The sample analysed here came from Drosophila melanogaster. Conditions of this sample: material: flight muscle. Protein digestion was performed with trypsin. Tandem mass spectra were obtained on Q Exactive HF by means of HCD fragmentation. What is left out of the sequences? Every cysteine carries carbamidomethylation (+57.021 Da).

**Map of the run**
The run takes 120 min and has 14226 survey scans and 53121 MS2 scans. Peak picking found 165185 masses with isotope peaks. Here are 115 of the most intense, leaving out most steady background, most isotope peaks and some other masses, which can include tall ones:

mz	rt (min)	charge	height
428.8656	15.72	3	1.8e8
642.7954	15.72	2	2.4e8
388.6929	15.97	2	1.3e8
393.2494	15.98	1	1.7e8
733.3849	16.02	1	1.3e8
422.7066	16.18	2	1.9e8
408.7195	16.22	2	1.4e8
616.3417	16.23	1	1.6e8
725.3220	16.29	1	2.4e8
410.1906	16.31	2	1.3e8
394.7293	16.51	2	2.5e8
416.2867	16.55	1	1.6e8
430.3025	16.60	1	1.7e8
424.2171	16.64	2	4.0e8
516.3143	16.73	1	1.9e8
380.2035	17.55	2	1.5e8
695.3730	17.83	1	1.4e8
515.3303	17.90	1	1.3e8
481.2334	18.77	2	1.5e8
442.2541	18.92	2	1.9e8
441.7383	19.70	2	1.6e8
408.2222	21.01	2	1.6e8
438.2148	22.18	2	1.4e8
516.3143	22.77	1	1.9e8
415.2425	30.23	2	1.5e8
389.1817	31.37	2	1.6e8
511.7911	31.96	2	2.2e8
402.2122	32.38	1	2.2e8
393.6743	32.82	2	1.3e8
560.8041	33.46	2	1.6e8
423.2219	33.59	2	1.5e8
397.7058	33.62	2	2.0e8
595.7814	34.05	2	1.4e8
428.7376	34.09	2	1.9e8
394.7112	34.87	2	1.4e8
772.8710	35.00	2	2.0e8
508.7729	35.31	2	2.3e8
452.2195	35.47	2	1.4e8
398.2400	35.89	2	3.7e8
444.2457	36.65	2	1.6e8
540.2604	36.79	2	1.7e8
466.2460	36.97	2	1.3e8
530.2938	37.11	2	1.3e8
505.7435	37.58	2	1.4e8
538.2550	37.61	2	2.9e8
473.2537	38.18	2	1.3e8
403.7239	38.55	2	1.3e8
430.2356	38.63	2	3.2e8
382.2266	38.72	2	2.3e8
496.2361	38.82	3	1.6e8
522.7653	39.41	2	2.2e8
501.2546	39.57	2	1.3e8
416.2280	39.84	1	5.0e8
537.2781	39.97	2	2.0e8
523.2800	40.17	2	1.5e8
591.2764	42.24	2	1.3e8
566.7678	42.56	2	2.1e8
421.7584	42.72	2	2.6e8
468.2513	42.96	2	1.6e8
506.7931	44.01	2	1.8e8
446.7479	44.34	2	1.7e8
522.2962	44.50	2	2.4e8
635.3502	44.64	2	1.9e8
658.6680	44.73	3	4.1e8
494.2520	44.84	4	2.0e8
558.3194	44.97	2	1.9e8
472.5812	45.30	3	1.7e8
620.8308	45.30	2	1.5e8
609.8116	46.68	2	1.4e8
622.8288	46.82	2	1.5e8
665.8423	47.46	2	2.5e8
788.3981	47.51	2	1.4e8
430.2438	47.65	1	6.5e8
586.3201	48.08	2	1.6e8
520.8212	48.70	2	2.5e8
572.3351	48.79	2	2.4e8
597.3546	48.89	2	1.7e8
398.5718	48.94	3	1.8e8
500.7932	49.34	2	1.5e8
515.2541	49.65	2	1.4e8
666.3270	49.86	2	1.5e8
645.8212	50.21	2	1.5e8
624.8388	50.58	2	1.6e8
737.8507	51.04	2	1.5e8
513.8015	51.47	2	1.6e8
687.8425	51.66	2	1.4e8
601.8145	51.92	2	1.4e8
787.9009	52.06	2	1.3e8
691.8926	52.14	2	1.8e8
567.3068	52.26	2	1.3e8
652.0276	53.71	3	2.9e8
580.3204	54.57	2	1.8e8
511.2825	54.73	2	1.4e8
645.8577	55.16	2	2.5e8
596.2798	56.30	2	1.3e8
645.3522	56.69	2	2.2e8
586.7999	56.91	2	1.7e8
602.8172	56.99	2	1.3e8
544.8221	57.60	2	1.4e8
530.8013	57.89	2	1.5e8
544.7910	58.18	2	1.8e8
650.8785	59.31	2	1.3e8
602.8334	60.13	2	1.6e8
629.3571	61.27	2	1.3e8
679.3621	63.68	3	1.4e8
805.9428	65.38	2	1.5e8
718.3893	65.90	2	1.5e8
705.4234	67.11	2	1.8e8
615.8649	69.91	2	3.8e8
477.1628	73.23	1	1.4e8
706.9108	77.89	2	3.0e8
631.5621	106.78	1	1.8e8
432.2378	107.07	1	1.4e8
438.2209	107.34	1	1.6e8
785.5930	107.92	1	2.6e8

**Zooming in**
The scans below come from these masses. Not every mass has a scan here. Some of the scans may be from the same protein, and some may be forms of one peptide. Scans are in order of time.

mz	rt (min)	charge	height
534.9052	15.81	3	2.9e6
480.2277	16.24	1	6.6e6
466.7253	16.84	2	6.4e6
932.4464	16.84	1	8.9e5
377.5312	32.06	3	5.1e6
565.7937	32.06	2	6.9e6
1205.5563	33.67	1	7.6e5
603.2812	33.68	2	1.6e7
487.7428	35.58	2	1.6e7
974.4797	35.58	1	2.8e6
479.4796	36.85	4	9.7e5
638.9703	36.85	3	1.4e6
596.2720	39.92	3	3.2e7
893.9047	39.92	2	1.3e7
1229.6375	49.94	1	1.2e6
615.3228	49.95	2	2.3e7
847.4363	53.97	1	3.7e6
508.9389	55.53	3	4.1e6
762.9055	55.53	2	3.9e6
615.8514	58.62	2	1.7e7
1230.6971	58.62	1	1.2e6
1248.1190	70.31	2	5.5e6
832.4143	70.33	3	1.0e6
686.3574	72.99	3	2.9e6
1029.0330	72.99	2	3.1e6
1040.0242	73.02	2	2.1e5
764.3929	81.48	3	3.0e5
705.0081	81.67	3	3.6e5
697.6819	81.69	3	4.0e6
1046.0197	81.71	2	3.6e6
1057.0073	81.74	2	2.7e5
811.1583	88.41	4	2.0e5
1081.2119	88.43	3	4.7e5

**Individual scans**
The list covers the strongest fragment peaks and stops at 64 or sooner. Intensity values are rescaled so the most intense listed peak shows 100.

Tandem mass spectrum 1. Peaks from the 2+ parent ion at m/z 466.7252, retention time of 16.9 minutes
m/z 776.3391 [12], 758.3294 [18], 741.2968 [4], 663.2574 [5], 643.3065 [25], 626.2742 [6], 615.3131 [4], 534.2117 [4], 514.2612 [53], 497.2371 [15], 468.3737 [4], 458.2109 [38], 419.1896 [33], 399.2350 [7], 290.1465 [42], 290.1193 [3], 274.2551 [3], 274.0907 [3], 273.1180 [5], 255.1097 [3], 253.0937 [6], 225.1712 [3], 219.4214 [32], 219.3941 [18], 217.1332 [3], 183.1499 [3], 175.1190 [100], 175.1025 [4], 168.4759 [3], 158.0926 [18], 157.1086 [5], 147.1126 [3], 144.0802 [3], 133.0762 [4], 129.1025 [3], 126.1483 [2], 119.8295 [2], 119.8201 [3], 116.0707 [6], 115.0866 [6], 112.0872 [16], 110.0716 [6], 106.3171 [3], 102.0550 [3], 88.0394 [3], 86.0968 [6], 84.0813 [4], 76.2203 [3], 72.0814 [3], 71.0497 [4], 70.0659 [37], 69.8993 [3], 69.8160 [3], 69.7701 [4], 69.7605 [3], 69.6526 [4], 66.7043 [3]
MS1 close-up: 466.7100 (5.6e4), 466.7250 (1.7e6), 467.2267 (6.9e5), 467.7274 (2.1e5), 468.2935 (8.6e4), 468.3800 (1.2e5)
Assigned peaks: 86.0968 is immonium L/I; 88.0394 is immonium D; 102.0550 is immonium E; 112.0872 is immonium R-NH3; 157.1086 is y1-H2O; 158.0926 is y1-NH3; 175.1190 is y1; 273.1180 is y2-NH3; 290.1465 is y2; 399.2350 is b3; 419.1896 is y3; 458.2109 is p-NH3^2+; 497.2371 is b4-NH3; 514.2612 is b4; 534.2117 is y4; 615.3131 is a5; 626.2742 is b5-NH3; 643.3065 is b5; 663.2574 is y5; 741.2968 is b6-NH3; 758.3294 is b6; 776.3391 is y6
Suggested sequence: RLEDEDR - 99%

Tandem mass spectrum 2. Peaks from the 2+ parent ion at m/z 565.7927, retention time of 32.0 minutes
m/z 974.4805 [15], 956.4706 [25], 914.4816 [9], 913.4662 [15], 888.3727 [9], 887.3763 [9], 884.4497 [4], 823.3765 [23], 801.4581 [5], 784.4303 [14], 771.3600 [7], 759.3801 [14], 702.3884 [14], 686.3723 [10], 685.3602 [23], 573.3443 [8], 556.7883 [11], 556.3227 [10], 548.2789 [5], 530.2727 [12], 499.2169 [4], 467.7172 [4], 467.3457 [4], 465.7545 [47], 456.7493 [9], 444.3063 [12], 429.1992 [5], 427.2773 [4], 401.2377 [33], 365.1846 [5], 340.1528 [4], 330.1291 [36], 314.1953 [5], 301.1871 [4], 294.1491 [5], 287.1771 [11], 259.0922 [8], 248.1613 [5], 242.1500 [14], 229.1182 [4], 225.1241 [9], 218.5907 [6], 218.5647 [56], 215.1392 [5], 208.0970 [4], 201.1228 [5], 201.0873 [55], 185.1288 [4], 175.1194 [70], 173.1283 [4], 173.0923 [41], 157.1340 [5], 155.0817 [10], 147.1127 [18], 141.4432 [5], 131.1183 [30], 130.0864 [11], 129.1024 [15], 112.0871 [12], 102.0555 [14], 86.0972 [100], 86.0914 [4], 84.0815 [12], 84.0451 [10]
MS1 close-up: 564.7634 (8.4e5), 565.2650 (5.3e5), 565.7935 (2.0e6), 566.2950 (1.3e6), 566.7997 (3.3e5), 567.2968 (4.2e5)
Assigned peaks: 84.0451 is immonium E-H2O; 86.0972 is immonium L/I; 102.0555 is immonium E; 112.0871 is immonium R-NH3; 173.0923 is a2; 175.1194 is y1; 201.0873 is b2; 201.1228 is internal-EV-CO; 229.1182 is internal-EV; 259.0922 is internal-EE; 287.1771 is y4^2+; 314.1953 is y2-NH3; 330.1291 is b3; 401.2377 is y6^2+; 427.2773 is y3-NH3; 429.1992 is b4; 444.3063 is y3; 456.7493 is y7-H2O^2+; 465.7545 is y7^2+; 530.2727 is y8^2+; 556.3227 is y4-NH3; 556.7883 is p-H2O^2+; 573.3443 is y4; 685.3602 is y5-NH3; 702.3884 is y5; 784.4303 is y6-NH3; 801.4581 is y6; 913.4662 is y7-NH3; 956.4706 is b8
Suggested sequence: AEEVEEIRR - 99%

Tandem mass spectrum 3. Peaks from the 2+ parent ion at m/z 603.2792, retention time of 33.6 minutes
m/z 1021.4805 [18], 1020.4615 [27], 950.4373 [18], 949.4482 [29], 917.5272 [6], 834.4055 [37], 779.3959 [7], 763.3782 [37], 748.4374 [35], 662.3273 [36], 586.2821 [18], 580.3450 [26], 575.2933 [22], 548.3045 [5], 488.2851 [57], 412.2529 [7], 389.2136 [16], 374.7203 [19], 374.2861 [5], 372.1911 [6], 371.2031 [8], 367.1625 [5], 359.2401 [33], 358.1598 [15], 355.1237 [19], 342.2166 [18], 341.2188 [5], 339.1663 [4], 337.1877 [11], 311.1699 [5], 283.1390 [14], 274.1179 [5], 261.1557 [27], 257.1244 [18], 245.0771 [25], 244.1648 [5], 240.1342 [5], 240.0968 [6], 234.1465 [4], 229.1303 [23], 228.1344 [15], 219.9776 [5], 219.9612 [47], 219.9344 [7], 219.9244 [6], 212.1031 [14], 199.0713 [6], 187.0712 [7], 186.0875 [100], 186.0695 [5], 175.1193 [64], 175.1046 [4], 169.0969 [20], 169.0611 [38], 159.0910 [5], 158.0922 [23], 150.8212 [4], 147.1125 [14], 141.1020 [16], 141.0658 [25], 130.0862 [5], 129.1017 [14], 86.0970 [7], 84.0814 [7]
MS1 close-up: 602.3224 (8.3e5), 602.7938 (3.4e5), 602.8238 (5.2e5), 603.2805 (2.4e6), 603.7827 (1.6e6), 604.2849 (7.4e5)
Assigned peaks: 84.0814 is immonium K-NH3; 129.1017 is y1-H2O; 130.0862 is y1-NH3; 147.1125 is y1; 158.0922 is a2; 159.0910 is immonium W; 169.0611 is b2-NH3; 186.0875 is b2; 187.0712 is internal-AD; 229.1303 is a3; 240.0968 is b3-NH3; 257.1244 is b3; 261.1557 is y2; 274.1179 is internal-SW; 355.1237 is b4-NH3; 371.2031 is y3-H2O; 372.1911 is y3-NH3; 389.2136 is y3; 575.2933 is y4; 662.3273 is y5; 763.3782 is y6; 834.4055 is y7; 949.4482 is y8
Suggested sequence: ANADATSWQNK - 99%

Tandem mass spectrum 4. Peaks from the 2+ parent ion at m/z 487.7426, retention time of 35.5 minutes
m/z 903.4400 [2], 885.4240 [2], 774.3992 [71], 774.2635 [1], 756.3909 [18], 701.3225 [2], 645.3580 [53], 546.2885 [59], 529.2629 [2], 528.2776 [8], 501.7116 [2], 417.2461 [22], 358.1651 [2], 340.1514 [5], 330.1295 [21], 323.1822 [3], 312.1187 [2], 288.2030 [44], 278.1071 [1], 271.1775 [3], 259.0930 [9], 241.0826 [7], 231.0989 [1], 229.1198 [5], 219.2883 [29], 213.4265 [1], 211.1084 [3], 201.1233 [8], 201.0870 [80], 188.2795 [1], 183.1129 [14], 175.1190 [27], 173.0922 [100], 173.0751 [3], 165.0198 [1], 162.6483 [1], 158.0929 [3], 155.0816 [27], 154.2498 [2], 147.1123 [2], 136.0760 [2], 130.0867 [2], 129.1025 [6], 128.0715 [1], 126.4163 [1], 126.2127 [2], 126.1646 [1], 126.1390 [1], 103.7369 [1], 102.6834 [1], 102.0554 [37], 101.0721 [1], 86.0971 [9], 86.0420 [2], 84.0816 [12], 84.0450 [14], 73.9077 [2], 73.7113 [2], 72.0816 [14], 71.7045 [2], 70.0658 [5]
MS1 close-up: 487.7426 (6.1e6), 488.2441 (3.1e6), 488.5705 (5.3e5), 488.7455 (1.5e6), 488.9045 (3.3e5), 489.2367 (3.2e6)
Against scan 2, the neutral mass is about 156.10 Da lighter. Shared peaks include that scan's b2, b3 and y1. Moved by the same mass, divided by the ion's charge: scan 2's y3 to 288.2030 (y2 here), y4 to 417.2461 (y3 here), y5 to 546.2885 (y4 here), y6 to 645.3580 (y5 here), y6^2+ to 323.1822 (y5^2+ here).
Assigned peaks: 72.0816 is immonium V; 84.0450 is immonium E-H2O; 86.0971 is immonium L/I; 102.0554 is immonium E; 158.0929 is y1-NH3; 173.0922 is a2; 175.1190 is y1; 201.0870 is b2; 201.1233 is internal-EV-CO; 211.1084 is internal-EV-H2O; 229.1198 is internal-EV; 231.0989 is internal-EE-CO; 241.0826 is internal-EE-H2O; 259.0930 is internal-EE; 271.1775 is y2-NH3; 288.2030 is y2; 312.1187 is b3-H2O; 323.1822 is y5^2+; 330.1295 is b3; 417.2461 is y3; 528.2776 is y4-H2O; 529.2629 is y4-NH3; 546.2885 is y4; 645.3580 is y5; 756.3909 is y6-H2O; 774.3992 is y6; 885.4240 is y7-H2O; 903.4400 is y7
Suggested sequence: AEEVEEIR - 99%

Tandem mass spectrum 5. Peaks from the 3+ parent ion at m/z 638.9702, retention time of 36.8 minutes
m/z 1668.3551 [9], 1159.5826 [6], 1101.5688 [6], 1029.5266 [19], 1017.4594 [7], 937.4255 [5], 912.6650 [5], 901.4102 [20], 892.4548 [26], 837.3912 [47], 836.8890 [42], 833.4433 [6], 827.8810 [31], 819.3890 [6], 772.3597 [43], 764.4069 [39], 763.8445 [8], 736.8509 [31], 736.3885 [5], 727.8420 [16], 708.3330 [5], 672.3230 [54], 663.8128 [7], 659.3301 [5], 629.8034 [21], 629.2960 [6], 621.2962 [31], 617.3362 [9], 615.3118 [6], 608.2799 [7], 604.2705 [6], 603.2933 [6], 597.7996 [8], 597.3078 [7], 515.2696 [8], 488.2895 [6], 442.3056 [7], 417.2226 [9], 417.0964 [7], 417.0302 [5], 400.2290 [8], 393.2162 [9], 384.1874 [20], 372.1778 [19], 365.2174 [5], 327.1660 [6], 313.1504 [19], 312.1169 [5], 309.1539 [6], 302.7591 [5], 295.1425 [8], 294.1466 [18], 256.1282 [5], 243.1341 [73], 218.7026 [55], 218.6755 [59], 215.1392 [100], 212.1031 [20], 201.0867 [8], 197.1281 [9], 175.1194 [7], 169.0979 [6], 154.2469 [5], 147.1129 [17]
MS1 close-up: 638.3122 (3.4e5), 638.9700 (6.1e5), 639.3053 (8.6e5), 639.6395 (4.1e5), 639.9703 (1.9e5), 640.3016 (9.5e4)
Assigned peaks: 147.1129 is y1; 201.0867 is internal-EA; 215.1392 is a2; 243.1341 is b2; 372.1778 is b3; 400.2290 is y3-NH3; 488.2895 is y4; 515.2696 is y8^2+; 615.3118 is y10^2+; 617.3362 is y5; 663.8128 is y12-NH3^2+; 672.3230 is y12^2+; 727.8420 is y13-H2O^2+; 736.8509 is y13^2+; 763.8445 is y14-NH3^2+; 764.4069 is y6; 772.3597 is y14^2+; 827.8810 is y15-H2O^2+; 836.8890 is y15^2+; 837.3912 is y15^2+ M+1; 892.4548 is y7; 901.4102 is y16^2+; 1029.5266 is y8
Suggested sequence: LEEAEGGAEHQFEANRK - 99%

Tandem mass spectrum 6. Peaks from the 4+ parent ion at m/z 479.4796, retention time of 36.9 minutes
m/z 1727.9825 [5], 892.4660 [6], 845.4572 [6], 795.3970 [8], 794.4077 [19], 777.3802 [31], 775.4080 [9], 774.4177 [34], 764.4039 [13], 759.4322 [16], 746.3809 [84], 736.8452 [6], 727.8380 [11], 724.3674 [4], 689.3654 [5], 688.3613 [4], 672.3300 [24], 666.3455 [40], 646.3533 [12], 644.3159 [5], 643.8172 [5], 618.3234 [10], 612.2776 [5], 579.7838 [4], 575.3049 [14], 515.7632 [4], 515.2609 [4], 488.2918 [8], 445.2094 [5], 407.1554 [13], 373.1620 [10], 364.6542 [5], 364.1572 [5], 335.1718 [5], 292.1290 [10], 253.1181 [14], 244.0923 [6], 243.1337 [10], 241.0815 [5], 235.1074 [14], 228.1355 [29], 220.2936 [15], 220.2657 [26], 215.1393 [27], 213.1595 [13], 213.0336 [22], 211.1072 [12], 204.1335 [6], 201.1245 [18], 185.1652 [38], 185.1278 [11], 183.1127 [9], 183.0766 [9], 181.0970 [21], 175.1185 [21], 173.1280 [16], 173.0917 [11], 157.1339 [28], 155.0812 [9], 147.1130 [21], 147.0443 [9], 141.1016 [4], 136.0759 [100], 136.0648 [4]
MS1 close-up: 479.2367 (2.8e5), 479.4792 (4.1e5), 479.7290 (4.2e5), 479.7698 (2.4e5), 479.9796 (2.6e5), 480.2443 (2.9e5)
The same neutral mass as scan 5, at another charge and at about the same time. Recurring here: scan 5's b2, y1, y4, y6, y7, y8^2+, y12^2+ and y13^2+.
Assigned peaks: 147.1130 is y1; 215.1393 is a2; 243.1337 is b2; 244.0923 is internal-EGG; 488.2918 is y4; 515.2609 is y8^2+; 515.7632 is y8^2+ M+1; 579.7838 is y9^2+; 643.8172 is y11^2+; 644.3159 is y11^2+ M+1; 672.3300 is y12^2+; 727.8380 is y13-H2O^2+; 736.8452 is y13^2+; 746.3809 is y6-H2O; 764.4039 is y6; 892.4660 is y7
Suggested sequence: LEEAEGGAEHQFEANRK - 99%

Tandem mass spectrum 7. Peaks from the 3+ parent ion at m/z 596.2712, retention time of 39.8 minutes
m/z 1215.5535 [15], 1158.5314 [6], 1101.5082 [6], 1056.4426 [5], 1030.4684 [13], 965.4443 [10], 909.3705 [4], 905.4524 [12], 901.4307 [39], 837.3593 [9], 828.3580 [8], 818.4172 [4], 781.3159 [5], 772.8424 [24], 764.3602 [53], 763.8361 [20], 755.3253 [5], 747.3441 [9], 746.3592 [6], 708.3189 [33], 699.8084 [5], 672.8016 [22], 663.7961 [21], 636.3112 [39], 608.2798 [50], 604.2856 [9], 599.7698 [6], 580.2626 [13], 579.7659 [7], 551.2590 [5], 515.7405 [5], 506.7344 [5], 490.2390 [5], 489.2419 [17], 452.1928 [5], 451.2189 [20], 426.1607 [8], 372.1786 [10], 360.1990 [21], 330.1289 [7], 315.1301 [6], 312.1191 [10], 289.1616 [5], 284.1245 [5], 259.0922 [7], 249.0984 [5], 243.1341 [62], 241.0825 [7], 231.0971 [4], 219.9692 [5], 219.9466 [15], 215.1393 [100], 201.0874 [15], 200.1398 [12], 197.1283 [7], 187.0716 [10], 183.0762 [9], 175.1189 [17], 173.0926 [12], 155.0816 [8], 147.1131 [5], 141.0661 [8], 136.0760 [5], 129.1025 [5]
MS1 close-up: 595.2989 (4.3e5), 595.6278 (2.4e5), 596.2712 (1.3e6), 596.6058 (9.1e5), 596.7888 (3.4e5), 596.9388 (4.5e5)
Relative to scan 5, this peptide measures about 128.10 Da lighter. Shared peaks include that scan's b2 and b3. Shifted by that mass: scan 5's y4 to 360.1990 (y3 here), y5 to 489.2419 (y4 here), y6 to 636.3112 (y5 here), y7 to 764.3602 (y6 here), y8 to 901.4307 (y7 here).
Assigned peaks: 173.0926 is internal-EA-CO; 175.1189 is y1; 183.0762 is internal-EA-H2O; 187.0716 is internal-EG; 201.0874 is internal-EA; 215.1393 is a2; 231.0971 is internal-EE-CO; 241.0825 is internal-EE-H2O; 243.1341 is b2; 259.0922 is internal-EE; 289.1616 is y2; 312.1191 is internal-EEA-H2O; 315.1301 is internal-EAN; 330.1289 is internal-EEA; 360.1990 is y3; 372.1786 is b3; 451.2189 is y7^2+; 489.2419 is y4; 506.7344 is y8-H2O^2+; 515.7405 is y8^2+; 551.2590 is y9^2+; 579.7659 is y10^2+; 599.7698 is y11-NH3^2+; 608.2798 is y11^2+; 636.3112 is y5; 663.7961 is y12-H2O^2+; 672.8016 is y12^2+; 699.8084 is y13-NH3^2+; 708.3189 is y13^2+; 746.3592 is y6-H2O; 747.3441 is y6-NH3; 763.8361 is y14-H2O^2+; 764.3602 is y6; 772.8424 is y14^2+; 828.3580 is y15-H2O^2+; 837.3593 is y15^2+; 901.4307 is y7; 1030.4684 is y8; 1101.5082 is y9; 1158.5314 is y10; 1215.5535 is y11
Suggested sequence: LEEAEGGAEHQFEANR - 99%

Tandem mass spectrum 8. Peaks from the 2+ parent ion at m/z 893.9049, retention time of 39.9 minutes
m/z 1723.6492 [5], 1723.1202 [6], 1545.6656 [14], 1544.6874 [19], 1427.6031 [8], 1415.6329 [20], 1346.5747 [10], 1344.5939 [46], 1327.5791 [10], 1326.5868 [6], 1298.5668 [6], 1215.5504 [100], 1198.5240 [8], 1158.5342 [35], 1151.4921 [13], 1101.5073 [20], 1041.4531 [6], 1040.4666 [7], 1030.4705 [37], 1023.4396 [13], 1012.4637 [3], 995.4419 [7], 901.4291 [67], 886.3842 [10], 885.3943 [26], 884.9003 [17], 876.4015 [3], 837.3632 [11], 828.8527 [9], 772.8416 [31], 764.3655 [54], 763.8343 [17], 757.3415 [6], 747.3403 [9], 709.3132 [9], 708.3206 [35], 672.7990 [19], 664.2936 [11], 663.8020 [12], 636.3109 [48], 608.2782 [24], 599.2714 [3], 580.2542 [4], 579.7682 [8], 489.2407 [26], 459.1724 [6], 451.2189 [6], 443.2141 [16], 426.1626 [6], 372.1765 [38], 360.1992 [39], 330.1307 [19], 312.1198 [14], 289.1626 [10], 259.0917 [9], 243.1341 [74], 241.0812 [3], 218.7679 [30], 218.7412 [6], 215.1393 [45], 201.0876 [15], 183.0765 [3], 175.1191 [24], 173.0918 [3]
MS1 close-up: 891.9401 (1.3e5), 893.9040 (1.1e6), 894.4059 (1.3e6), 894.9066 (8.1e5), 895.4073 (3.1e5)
The same neutral mass as scan 7, at another charge and at about the same time. Recurring here: that scan's y10, y10^2+, y11, y11^2+, y12^2+, y13^2+, y14^2+ and y15^2+.
Assigned peaks: 173.0918 is internal-EA-CO; 175.1191 is y1; 183.0765 is internal-EA-H2O; 201.0876 is internal-EA; 215.1393 is a2; 241.0812 is internal-EE-H2O; 243.1341 is b2; 259.0917 is internal-EE; 289.1626 is y2; 312.1198 is internal-EEA-H2O; 330.1307 is internal-EEA; 360.1992 is y3; 372.1765 is b3; 443.2141 is b4; 459.1724 is internal-EEAE; 489.2407 is y4; 579.7682 is y10^2+; 599.2714 is y11-H2O^2+; 608.2782 is y11^2+; 636.3109 is y5; 663.8020 is y12-H2O^2+; 664.2936 is y12-NH3^2+; 672.7990 is y12^2+; 708.3206 is y13^2+; 747.3403 is y6-NH3; 757.3415 is b8; 763.8343 is y14-H2O^2+; 764.3655 is y6; 772.8416 is y14^2+; 828.8527 is y15-NH3^2+; 837.3632 is y15^2+; 884.9003 is p-H2O^2+; 885.3943 is p-NH3^2+; 886.3842 is b9; 901.4291 is y7; 995.4419 is a10; 1012.4637 is y8-H2O; 1023.4396 is b10; 1030.4705 is y8; 1101.5073 is y9; 1151.4921 is b11; 1158.5342 is y10; 1198.5240 is y11-NH3; 1215.5504 is y11; 1298.5668 is b12; 1326.5868 is y12-H2O; 1327.5791 is y12-NH3; 1344.5939 is y12; 1415.6329 is y13; 1427.6031 is b13; 1544.6874 is y14
Suggested sequence: LEEAEGGAEHQFEANR - 99%

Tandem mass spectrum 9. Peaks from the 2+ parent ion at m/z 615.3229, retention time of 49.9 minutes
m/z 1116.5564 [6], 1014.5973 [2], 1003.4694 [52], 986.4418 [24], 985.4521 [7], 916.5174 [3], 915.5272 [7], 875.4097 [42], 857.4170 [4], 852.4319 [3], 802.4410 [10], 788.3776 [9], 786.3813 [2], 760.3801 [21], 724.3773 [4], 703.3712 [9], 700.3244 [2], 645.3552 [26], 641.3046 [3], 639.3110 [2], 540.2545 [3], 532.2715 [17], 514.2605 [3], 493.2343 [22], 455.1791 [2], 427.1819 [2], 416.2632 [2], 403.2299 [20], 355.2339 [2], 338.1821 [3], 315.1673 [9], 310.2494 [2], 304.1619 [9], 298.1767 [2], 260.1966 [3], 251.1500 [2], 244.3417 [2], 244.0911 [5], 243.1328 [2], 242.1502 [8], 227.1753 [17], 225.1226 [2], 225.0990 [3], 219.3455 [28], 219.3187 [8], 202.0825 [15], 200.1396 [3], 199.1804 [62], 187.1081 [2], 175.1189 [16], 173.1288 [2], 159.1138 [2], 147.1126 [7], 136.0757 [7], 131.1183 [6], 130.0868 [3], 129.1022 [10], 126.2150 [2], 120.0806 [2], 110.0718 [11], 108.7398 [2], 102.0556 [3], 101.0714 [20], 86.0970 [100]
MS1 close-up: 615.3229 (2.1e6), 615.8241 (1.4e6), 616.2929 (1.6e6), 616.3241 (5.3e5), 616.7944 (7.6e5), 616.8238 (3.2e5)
Assigned peaks: 86.0970 is immonium L/I; 101.0714 is immonium Q; 102.0556 is immonium E; 175.1189 is y1; 199.1804 is a2; 225.1226 is internal-LE-H2O; 227.1753 is b2; 242.1502 is internal-LQ; 243.1328 is internal-LE; 244.0911 is internal-QD; 304.1619 is y2; 355.2339 is b3; 403.2299 is y3; 493.2343 is y8-H2O^2+; 514.2605 is y4-H2O; 532.2715 is y4; 645.3552 is y5; 760.3801 is y6; 875.4097 is y7; 985.4521 is y8-H2O; 986.4418 is y8-NH3; 1003.4694 is y8; 1116.5564 is y9
Suggested sequence: LLQDDLEVER - 99%

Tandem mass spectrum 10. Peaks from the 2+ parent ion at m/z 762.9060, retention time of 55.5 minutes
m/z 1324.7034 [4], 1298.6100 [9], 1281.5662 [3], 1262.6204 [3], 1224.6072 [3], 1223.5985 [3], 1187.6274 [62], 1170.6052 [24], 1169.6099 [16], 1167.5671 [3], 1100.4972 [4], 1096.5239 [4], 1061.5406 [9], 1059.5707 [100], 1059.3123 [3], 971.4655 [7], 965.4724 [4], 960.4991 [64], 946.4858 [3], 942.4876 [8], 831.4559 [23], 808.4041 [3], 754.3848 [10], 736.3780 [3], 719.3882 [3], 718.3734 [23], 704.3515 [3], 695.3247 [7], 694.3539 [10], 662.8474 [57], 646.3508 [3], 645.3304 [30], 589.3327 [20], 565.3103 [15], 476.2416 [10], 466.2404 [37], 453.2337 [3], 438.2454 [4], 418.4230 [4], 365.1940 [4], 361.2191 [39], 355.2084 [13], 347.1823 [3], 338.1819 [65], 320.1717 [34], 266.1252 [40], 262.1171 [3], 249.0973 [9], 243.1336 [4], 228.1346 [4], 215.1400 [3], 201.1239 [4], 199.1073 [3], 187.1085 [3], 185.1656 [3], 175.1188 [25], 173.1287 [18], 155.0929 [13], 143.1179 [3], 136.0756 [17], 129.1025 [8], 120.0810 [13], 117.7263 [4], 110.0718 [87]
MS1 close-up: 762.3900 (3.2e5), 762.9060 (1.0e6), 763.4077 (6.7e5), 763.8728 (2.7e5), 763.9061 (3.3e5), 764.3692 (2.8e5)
Assigned peaks: 110.0718 is immonium H; 173.1287 is a2; 175.1188 is y1; 187.1085 is internal-SV; 201.1239 is b2; 215.1400 is internal-EI-CO; 228.1346 is internal-QV; 243.1336 is internal-EI; 266.1252 is internal-HQ; 320.1717 is b3-H2O; 338.1819 is b3; 361.2191 is y3; 365.1940 is internal-HQV; 438.2454 is a4; 466.2404 is b4; 476.2416 is y4; 565.3103 is b5; 589.3327 is y5; 662.8474 is y11^2+; 694.3539 is b6; 718.3734 is y6; 719.3882 is y12^2+; 754.3848 is p-NH3^2+; 831.4559 is y7; 942.4876 is y8-H2O; 960.4991 is y8; 1059.5707 is y9; 1169.6099 is y10-H2O; 1170.6052 is y10-NH3; 1187.6274 is y10
Suggested sequence: SLHQVEIELDSVR - 99%

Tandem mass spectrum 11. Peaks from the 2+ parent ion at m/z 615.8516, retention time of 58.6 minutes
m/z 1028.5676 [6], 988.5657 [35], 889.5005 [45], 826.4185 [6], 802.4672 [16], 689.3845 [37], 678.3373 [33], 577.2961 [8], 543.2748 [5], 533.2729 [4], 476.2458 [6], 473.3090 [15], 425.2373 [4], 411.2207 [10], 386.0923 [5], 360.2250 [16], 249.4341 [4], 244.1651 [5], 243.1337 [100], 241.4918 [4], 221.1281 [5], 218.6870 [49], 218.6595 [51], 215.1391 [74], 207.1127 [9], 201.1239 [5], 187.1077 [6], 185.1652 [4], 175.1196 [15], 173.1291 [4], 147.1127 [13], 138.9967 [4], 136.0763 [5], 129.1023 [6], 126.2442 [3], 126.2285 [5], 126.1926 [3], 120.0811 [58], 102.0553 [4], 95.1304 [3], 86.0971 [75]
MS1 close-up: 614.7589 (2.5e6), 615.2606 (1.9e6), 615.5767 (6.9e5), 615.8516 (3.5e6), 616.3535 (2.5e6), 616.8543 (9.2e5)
Assigned peaks: 86.0971 is immonium L/I; 102.0553 is immonium E; 129.1023 is y1-H2O; 147.1127 is y1; 173.1291 is internal-SI-CO; 187.1077 is internal-VS; 201.1239 is internal-SI; 215.1391 is a2; 243.1337 is b2; 360.2250 is y3; 411.2207 is b4-H2O; 473.3090 is y4; 689.3845 is y6; 802.4672 is y7; 889.5005 is y8; 988.5657 is y9
Suggested sequence: LEVSISELNVK - 99%

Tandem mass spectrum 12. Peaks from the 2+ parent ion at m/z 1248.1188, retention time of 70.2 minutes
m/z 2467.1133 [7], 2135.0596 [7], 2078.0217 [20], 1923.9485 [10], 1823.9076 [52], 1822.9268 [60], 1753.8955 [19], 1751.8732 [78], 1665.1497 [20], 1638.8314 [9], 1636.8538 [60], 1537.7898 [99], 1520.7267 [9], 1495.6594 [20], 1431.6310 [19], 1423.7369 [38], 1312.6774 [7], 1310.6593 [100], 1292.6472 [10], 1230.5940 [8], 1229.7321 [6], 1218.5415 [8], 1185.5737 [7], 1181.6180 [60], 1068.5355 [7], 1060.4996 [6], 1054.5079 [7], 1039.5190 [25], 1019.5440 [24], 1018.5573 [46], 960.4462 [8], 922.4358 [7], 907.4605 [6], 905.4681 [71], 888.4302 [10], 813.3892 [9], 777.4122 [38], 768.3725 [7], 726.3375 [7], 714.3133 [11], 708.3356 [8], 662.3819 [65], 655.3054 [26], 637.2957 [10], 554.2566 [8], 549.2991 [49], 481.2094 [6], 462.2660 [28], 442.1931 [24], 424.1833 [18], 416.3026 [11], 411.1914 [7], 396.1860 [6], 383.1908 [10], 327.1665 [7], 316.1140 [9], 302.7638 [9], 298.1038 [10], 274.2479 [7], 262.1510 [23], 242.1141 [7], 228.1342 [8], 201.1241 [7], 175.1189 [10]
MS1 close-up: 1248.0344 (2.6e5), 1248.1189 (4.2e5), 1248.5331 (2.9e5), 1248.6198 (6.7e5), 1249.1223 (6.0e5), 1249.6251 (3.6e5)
Assigned peaks: 175.1189 is y1; 201.1241 is internal-LS; 228.1342 is internal-NI; 242.1141 is b3-H2O; 262.1510 is y2; 327.1665 is internal-PGTA; 442.1931 is internal-PGTAD; 462.2660 is y4; 549.2991 is y5; 554.2566 is b7-H2O; 655.3054 is b8-H2O; 662.3819 is y6; 726.3375 is b9-H2O; 777.4122 is y7; 888.4302 is y8-NH3; 905.4681 is y8; 1018.5573 is y9; 1039.5190 is y19^2+; 1181.6180 is y10; 1185.5737 is b13; 1292.6472 is y11-H2O; 1310.6593 is y11; 1423.7369 is y12; 1537.7898 is y13; 1636.8538 is y14; 1751.8732 is y15; 1822.9268 is y16; 1923.9485 is y17; 2078.0217 is y19; 2135.0596 is y20
Suggested sequence: ATSTGPGTADVNIEYIQDLSSLSR - 99%

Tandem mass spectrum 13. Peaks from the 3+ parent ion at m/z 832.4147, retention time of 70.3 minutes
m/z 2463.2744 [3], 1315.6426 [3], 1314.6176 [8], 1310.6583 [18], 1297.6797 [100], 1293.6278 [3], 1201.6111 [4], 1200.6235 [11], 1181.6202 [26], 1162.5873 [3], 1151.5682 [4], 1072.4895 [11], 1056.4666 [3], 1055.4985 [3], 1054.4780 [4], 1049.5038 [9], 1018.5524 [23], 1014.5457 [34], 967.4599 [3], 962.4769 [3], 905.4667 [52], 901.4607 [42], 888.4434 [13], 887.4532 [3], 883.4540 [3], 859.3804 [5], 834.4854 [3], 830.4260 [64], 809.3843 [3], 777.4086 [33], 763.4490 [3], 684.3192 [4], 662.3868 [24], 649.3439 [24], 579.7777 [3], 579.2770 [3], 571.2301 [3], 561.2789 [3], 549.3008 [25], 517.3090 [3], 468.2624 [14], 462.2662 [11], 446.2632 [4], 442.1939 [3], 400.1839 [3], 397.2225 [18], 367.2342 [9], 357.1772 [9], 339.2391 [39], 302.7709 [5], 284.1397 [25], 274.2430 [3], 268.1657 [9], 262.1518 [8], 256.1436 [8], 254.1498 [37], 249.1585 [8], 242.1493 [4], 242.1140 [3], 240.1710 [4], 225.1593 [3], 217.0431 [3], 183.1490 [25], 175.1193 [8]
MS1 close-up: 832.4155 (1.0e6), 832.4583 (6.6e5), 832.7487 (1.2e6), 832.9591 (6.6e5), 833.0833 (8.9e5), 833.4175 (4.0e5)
Same neutral mass as scan 12, in a different charge state and at about the same time. Recurring here: scan 12's y4, y5, y6, y7, y8, y9, y10 and y11.
Assigned peaks: 175.1193 is y1; 242.1140 is b3-H2O; 262.1518 is y2; 357.1772 is internal-NIE; 400.1839 is b5-H2O; 442.1939 is internal-PGTAD; 462.2662 is y4; 549.3008 is y5; 662.3868 is y6; 777.4086 is y7; 859.3804 is b10; 887.4532 is y8-H2O; 888.4434 is y8-NH3; 905.4667 is y8; 962.4769 is y17^2+; 1018.5524 is y9; 1054.4780 is b12-H2O; 1072.4895 is b12; 1181.6202 is y10; 1293.6278 is y11-NH3; 1310.6583 is y11; 1314.6176 is b14
Suggested sequence: ATSTGPGTADVNIEYIQDLSSLSR - 99%
Likely co-fragmented peptide: VGPLPWLAPATDDAIK/2 at m/z 832.46, with 254.1498 is b3; 367.2342 is b4; 446.2632 is y4; 763.4490 is b7; 830.4260 is y8; 834.4854 is b8; 901.4607 is y9; 1014.5457 is y10; 1200.6235 is y11; 1297.6797 is y12

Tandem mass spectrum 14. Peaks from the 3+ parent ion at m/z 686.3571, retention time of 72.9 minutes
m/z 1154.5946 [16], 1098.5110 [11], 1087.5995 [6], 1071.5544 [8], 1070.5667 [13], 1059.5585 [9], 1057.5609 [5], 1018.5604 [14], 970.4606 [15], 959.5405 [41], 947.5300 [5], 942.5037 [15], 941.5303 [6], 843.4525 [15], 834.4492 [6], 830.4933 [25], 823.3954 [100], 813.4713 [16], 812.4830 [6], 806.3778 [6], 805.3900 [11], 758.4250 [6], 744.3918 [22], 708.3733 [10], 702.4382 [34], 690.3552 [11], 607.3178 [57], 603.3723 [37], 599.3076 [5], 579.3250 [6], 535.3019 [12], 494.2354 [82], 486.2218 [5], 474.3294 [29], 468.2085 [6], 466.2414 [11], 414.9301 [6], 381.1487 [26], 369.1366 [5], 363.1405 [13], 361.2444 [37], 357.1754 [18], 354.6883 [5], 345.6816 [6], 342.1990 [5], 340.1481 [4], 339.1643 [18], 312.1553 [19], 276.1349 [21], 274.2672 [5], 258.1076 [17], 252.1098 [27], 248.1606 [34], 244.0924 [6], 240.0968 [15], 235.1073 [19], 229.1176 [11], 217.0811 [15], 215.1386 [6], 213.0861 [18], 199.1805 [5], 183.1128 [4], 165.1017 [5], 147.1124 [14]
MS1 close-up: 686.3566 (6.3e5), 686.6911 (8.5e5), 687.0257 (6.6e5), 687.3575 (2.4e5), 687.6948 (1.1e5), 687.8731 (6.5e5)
Assigned peaks: 147.1124 is y1; 215.1386 is internal-IT; 217.0811 is internal-TD; 229.1176 is internal-VE; 240.0968 is internal-QE-H2O; 244.0924 is internal-NE; 248.1606 is y2; 252.1098 is b2; 258.1076 is internal-QE; 276.1349 is internal-FQ; 339.1643 is internal-NEI-H2O; 345.6816 is b6-H2O^2+; 354.6883 is b6^2+; 357.1754 is internal-NEI; 361.2444 is y3; 363.1405 is b3-H2O; 381.1487 is b3; 466.2414 is a4; 474.3294 is y4; 486.2218 is internal-EQVE; 494.2354 is b4; 535.3019 is y9-H2O^2+; 579.3250 is a5; 603.3723 is y5; 607.3178 is b5; 690.3552 is b6-H2O; 702.4382 is y6; 708.3733 is b6; 805.3900 is b7-H2O; 806.3778 is b7-NH3; 812.4830 is y7-H2O; 813.4713 is y7-NH3; 823.3954 is b7; 830.4933 is y7; 941.5303 is y8-H2O; 942.5037 is y8-NH3; 959.5405 is y8; 970.4606 is b8; 1070.5667 is y9-NH3; 1087.5995 is y9; 1098.5110 is b9
Suggested sequence: HNEIITDFQEQVEILTK - 99%

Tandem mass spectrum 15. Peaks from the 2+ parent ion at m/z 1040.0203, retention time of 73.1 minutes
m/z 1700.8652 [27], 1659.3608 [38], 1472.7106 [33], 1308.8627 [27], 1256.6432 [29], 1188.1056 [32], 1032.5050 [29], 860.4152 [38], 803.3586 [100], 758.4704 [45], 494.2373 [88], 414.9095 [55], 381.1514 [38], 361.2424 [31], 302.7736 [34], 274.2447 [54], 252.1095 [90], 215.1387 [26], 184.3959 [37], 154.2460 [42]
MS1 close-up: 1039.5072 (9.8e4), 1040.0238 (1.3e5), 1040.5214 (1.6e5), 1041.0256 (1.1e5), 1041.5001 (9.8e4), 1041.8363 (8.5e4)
Assigned peaks: 215.1387 is internal-IT; 252.1095 is b2; 361.2424 is y3; 381.1514 is b3; 494.2373 is b4; 803.3586 is b13^2+; 1256.6432 is y10; 1472.7106 is y12
Suggested sequence: HNEIITDFQEQVEILTK, carrying a sodium ion in place of a proton (+21.982 Da) at an undetermined site - 40%

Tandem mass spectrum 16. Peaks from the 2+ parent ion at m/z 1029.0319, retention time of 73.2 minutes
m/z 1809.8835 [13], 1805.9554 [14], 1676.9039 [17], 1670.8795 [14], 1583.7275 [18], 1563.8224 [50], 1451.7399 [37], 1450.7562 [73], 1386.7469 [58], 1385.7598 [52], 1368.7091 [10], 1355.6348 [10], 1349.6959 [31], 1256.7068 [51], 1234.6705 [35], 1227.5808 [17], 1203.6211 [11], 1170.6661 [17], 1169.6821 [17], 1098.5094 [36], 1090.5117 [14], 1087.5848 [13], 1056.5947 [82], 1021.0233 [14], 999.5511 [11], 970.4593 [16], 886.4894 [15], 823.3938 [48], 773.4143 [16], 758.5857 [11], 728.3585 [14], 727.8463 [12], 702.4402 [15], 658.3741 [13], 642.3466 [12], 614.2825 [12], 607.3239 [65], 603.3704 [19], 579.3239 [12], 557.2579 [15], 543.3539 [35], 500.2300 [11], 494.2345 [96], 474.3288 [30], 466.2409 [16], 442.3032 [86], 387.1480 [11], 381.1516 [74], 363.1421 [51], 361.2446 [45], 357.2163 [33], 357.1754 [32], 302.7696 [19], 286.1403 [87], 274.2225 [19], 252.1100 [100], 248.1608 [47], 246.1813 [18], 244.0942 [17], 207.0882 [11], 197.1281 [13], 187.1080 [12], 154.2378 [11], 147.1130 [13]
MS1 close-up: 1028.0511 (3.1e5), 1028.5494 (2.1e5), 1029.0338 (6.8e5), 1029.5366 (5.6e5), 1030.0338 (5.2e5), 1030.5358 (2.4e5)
The same neutral mass as scan 14, in a different charge state and at about the same time. Recurring here: scan 14's b9, y1, y2, y3, y4, y5, y6 and y9.
Assigned peaks: 147.1130 is y1; 244.0942 is internal-NE; 248.1608 is y2; 252.1100 is b2; 357.1754 is internal-NEI; 361.2446 is y3; 363.1421 is b3-H2O; 381.1516 is b3; 466.2409 is a4; 474.3288 is y4; 494.2345 is b4; 579.3239 is a5; 603.3704 is y5; 607.3239 is b5; 614.2825 is b10^2+; 702.4402 is y6; 727.8463 is b12^2+; 773.4143 is y13-H2O^2+; 823.3938 is b7; 970.4593 is b8; 1087.5848 is y9; 1098.5094 is b9; 1227.5808 is b10; 1234.6705 is y10; 1349.6959 is y11; 1355.6348 is b11; 1450.7562 is y12; 1563.8224 is y13; 1583.7275 is b13; 1676.9039 is y14; 1805.9554 is y15; 1809.8835 is b15
Suggested sequence: HNEIITDFQEQVEILTK - 99%

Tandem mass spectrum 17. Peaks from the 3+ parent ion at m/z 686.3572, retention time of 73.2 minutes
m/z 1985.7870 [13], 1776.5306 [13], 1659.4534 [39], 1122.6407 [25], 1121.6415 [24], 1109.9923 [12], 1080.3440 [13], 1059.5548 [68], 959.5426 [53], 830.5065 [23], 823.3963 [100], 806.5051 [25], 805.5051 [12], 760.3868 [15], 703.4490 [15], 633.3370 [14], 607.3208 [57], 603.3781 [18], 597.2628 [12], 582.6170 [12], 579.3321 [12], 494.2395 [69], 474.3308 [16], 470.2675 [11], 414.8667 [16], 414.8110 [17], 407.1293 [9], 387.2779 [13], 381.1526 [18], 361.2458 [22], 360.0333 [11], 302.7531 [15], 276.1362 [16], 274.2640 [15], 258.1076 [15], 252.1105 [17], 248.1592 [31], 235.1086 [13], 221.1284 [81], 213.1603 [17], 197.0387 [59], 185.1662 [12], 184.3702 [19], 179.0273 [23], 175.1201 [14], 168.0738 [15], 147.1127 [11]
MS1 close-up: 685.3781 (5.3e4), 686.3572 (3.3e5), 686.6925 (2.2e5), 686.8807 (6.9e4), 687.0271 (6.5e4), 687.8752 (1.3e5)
The same precursor as scan 14 and at about the same time. Recurring here: that scan's b7, y1, y2, y3, y4, y5, y7 and y8.
Assigned peaks: 147.1127 is y1; 248.1592 is y2; 252.1105 is b2; 361.2458 is y3; 381.1526 is b3; 474.3308 is y4; 494.2395 is b4; 603.3781 is y5; 607.3208 is b5; 823.3963 is b7; 830.5065 is y7; 959.5426 is y8
Suggested sequence: HNEIITDFQEQVEILTK - 99%

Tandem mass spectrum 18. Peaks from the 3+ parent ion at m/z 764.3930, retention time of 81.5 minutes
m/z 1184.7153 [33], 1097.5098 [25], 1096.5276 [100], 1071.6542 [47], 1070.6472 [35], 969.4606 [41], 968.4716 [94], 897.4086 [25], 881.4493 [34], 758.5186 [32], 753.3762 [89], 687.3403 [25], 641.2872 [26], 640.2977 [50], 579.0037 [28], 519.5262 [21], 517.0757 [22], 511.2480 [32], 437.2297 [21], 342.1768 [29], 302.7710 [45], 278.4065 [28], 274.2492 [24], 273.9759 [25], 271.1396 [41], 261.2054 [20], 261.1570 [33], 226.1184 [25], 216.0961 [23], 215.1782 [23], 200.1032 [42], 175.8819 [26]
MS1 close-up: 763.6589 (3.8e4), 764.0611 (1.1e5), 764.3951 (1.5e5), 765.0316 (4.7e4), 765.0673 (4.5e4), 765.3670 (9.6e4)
Assigned peaks: 261.1570 is y2; 511.2480 is y4; 640.2977 is y5; 687.3403 is b6-H2O; 753.3762 is y6; 881.4493 is y7; 968.4716 is y8; 1096.5276 is b9
Suggested sequence: AKFQTEVYELLSQIESYNK selected as M+1 - 90%

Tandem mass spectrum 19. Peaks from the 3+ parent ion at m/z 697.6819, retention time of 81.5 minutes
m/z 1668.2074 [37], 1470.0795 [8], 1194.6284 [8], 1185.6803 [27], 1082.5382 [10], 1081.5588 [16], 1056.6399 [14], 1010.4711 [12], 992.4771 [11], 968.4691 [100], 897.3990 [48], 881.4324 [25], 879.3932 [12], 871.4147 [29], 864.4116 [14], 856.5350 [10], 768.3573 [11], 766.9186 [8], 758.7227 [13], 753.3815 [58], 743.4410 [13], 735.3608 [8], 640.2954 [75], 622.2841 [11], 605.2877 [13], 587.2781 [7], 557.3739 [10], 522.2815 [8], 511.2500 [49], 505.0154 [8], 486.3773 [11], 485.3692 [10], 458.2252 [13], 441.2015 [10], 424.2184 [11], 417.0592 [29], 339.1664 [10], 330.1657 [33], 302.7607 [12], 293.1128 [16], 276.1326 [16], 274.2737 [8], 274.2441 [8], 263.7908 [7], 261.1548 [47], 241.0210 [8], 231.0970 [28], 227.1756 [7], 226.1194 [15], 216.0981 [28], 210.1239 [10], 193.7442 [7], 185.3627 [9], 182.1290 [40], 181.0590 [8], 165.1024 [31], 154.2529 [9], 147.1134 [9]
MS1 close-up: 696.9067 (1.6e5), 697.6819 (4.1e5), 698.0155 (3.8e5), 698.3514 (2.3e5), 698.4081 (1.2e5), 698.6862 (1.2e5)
Assigned peaks: 147.1134 is y1; 216.0981 is internal-SQ; 227.1756 is internal-LL; 231.0970 is internal-TE; 261.1548 is y2; 276.1326 is b2; 293.1128 is internal-YE; 330.1657 is internal-TEV; 424.2184 is y3; 458.2252 is internal-QTEV; 511.2500 is y4; 587.2781 is b5-H2O; 605.2877 is b5; 622.2841 is y5-H2O; 640.2954 is y5; 735.3608 is y6-H2O; 753.3815 is y6; 768.3573 is b6; 864.4116 is y7-NH3; 879.3932 is b7-H2O; 881.4324 is y7; 897.3990 is b7; 968.4691 is y8; 992.4771 is b8-H2O; 1010.4711 is b8; 1081.5588 is y9; 1194.6284 is y10
Suggested sequence: FQTEVYELLSQIESYNK - 99%

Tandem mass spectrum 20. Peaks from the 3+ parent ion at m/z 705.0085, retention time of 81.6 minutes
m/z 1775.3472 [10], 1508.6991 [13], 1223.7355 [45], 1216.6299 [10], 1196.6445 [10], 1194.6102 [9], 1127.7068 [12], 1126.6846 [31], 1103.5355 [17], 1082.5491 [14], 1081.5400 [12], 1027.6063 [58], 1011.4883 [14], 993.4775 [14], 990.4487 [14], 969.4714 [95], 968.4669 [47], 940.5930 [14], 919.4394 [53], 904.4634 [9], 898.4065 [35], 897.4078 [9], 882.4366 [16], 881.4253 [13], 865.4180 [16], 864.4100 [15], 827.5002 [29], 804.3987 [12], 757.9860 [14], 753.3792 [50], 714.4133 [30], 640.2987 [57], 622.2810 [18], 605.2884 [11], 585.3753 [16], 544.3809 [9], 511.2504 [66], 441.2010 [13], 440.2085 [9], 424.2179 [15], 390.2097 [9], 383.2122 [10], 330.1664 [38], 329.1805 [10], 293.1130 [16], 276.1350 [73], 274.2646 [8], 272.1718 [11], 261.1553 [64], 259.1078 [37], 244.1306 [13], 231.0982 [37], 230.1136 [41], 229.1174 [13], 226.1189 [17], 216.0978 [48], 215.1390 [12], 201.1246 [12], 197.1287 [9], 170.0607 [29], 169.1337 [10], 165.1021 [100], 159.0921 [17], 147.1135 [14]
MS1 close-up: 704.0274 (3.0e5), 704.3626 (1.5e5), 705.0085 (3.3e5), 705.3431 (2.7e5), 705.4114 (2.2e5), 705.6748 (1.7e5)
Assigned peaks: -
Suggested sequence: unknown

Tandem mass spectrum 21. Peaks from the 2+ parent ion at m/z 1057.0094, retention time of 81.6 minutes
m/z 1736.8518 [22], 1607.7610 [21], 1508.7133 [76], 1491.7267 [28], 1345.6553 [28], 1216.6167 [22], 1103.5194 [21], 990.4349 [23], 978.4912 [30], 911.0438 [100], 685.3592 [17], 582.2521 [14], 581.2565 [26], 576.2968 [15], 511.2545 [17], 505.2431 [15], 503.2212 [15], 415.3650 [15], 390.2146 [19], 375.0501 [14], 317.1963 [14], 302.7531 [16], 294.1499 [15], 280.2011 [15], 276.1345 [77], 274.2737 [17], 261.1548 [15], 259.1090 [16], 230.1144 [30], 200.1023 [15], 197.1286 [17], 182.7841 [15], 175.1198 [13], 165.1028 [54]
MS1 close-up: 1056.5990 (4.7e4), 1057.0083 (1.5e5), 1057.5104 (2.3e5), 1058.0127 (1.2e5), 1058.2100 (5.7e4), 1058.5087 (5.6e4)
Compared with scan 19, this peptide measures about 21.98 Da heavier. The peaks in common include that scan's b2, y2 and y4. Shifted by that mass: scan 19's y8 to 990.4349, y9 to 1103.5194, y10 to 1216.6167.
Assigned peaks: 230.1144 is internal-QT; 259.1090 is b2-NH3; 261.1548 is y2; 276.1345 is b2; 511.2545 is y4; 990.4349 is y8; 1103.5194 is y9; 1216.6167 is y10; 1345.6553 is y11; 1491.7267 is y12-NH3; 1508.7133 is y12; 1607.7610 is y13; 1736.8518 is y14
Suggested sequence: FQTEVYELLSQIESYNK and a sodium ion in place of a proton (+21.982 Da), position not fixed by the fragments - 90%

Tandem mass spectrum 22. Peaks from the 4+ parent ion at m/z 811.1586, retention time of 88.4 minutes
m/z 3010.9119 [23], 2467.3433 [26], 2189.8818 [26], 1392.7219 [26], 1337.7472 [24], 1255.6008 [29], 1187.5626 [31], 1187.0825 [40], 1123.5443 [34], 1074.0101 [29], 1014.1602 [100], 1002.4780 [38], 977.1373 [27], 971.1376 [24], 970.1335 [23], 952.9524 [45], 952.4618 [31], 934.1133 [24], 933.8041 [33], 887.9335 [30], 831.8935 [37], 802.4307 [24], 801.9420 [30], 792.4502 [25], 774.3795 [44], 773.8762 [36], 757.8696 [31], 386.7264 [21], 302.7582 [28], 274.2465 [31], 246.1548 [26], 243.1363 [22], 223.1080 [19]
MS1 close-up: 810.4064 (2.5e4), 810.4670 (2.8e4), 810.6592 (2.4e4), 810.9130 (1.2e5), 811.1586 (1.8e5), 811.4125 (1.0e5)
Assigned peaks: 223.1080 is y4-NH3^2+; 246.1548 is y2; 773.8762 is y13^2+; 774.3795 is y13^2+ M+1; 887.9335 is y15^2+; 952.4618 is y16^2+; 1187.0825 is y20^2+; 1255.6008 is y21^2+
Suggested sequence: SLLESSLHQVEIELDSVRNQLEEESEAR selected as M+2 - 45%; else SLLESSLHQVEIELDSVRN(+0.98)QLEEESEAR selected as M+1 - 10%
Either deamidation, or the instrument picked a heavier isotope.

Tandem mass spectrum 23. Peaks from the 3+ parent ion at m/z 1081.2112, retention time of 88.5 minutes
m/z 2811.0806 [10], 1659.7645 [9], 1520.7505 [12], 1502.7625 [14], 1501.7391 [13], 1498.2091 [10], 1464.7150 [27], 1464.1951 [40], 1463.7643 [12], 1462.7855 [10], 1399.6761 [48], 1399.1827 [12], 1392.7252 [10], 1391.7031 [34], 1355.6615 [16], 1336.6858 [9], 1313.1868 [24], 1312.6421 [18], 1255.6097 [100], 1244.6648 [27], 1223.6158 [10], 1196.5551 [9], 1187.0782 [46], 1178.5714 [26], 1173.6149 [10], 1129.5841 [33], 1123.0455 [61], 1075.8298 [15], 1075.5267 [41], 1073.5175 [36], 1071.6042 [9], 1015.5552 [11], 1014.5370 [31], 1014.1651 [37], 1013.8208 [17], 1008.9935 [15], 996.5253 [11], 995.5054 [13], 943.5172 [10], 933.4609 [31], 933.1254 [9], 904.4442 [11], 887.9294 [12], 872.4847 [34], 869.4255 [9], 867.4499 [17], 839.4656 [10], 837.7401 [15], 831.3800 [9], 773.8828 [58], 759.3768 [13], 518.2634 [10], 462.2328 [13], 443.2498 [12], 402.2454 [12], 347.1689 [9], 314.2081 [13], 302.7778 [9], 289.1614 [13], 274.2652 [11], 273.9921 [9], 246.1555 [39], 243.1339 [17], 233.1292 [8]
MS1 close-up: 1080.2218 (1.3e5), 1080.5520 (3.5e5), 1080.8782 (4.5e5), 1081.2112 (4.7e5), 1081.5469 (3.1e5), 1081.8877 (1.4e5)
Assigned peaks: 246.1555 is y2; 314.2081 is b3; 443.2498 is b4; 462.2328 is y4; 773.8828 is y13^2+; 831.3800 is y14^2+; 839.4656 is a8; 867.4499 is b8; 887.9294 is y15^2+; 995.5054 is b9; 1008.9935 is y17^2+; 1073.5175 is y18^2+; 1123.0455 is y19^2+; 1178.5714 is y20-NH3^2+; 1187.0782 is y20^2+; 1223.6158 is b11; 1255.6097 is y21^2+; 1336.6858 is b12; 1355.6615 is y23^2+; 1399.1827 is y24^2+; 1399.6761 is y24^2+ M+1
Suggested sequence: SLLESSLHQVEIELDSVRNQLEEESEAR selected as M+2 - 99%

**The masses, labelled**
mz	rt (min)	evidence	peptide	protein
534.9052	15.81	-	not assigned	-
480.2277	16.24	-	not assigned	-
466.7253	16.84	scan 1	RLEDEDR	Prm
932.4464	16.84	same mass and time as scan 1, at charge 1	RLEDEDR	Prm
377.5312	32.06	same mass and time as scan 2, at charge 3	AEEVEEIRR	Prm
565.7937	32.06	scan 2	AEEVEEIRR	Prm
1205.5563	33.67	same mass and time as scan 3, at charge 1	ANADATSWQNK	Prm
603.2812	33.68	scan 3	ANADATSWQNK	Prm
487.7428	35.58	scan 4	AEEVEEIR	Prm
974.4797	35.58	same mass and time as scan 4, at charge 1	AEEVEEIR	Prm
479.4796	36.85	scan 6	LEEAEGGAEHQFEANRK	Prm
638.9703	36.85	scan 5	LEEAEGGAEHQFEANRK	Prm
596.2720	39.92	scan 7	LEEAEGGAEHQFEANR	Prm
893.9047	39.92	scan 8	LEEAEGGAEHQFEANR	Prm
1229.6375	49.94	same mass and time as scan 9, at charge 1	LLQDDLEVER	Prm
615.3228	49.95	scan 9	LLQDDLEVER	Prm
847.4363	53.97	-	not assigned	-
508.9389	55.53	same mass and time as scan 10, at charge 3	SLHQVEIELDSVR	Prm
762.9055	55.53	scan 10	SLHQVEIELDSVR	Prm
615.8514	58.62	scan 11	LEVSISELNVK	Prm
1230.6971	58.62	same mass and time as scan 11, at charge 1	LEVSISELNVK	Prm
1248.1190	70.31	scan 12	ATSTGPGTADVNIEYIQDLSSLSR	Prm
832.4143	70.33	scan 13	ATSTGPGTADVNIEYIQDLSSLSR	Prm
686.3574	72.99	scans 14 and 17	HNEIITDFQEQVEILTK	Prm
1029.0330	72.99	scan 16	HNEIITDFQEQVEILTK	Prm
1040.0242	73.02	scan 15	HNEIITDFQEQVEILTK plus a sodium ion in place of a proton (+21.982 Da), site not determined (only a guess)	Prm, if the peptide is right
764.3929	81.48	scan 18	AKFQTEVYELLSQIESYNK selected as M+1	Prm
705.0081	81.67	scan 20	not assigned	-
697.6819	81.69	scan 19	FQTEVYELLSQIESYNK	Prm
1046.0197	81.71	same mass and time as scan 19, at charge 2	FQTEVYELLSQIESYNK	Prm
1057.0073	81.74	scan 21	FQTEVYELLSQIESYNK with a sodium ion in place of a proton (+21.982 Da) (unlocalised)	Prm
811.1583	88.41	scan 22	SLLESSLHQVEIELDSVRNQLEEESEAR selected as M+2 (only a guess)	Prm, if the peptide is right
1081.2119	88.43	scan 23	SLLESSLHQVEIELDSVRNQLEEESEAR selected as M+2	Prm

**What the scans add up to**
- Scans 1, 2, 3, 4, 5, 6, 7, 8, 9, 10, 11, 12, 13, 14, 16, 17, 18, 19, 21 and 23: 14 peptides of Paramyosin, long form (Prm, P35415). These scans cover residues 16-39, 46-55, 79-95, 125-141, 151-169, 181-191, 247-253, 256-283, 293-303 and 312-320 of its 879 residues. Scans 15 and 22 may belong here too.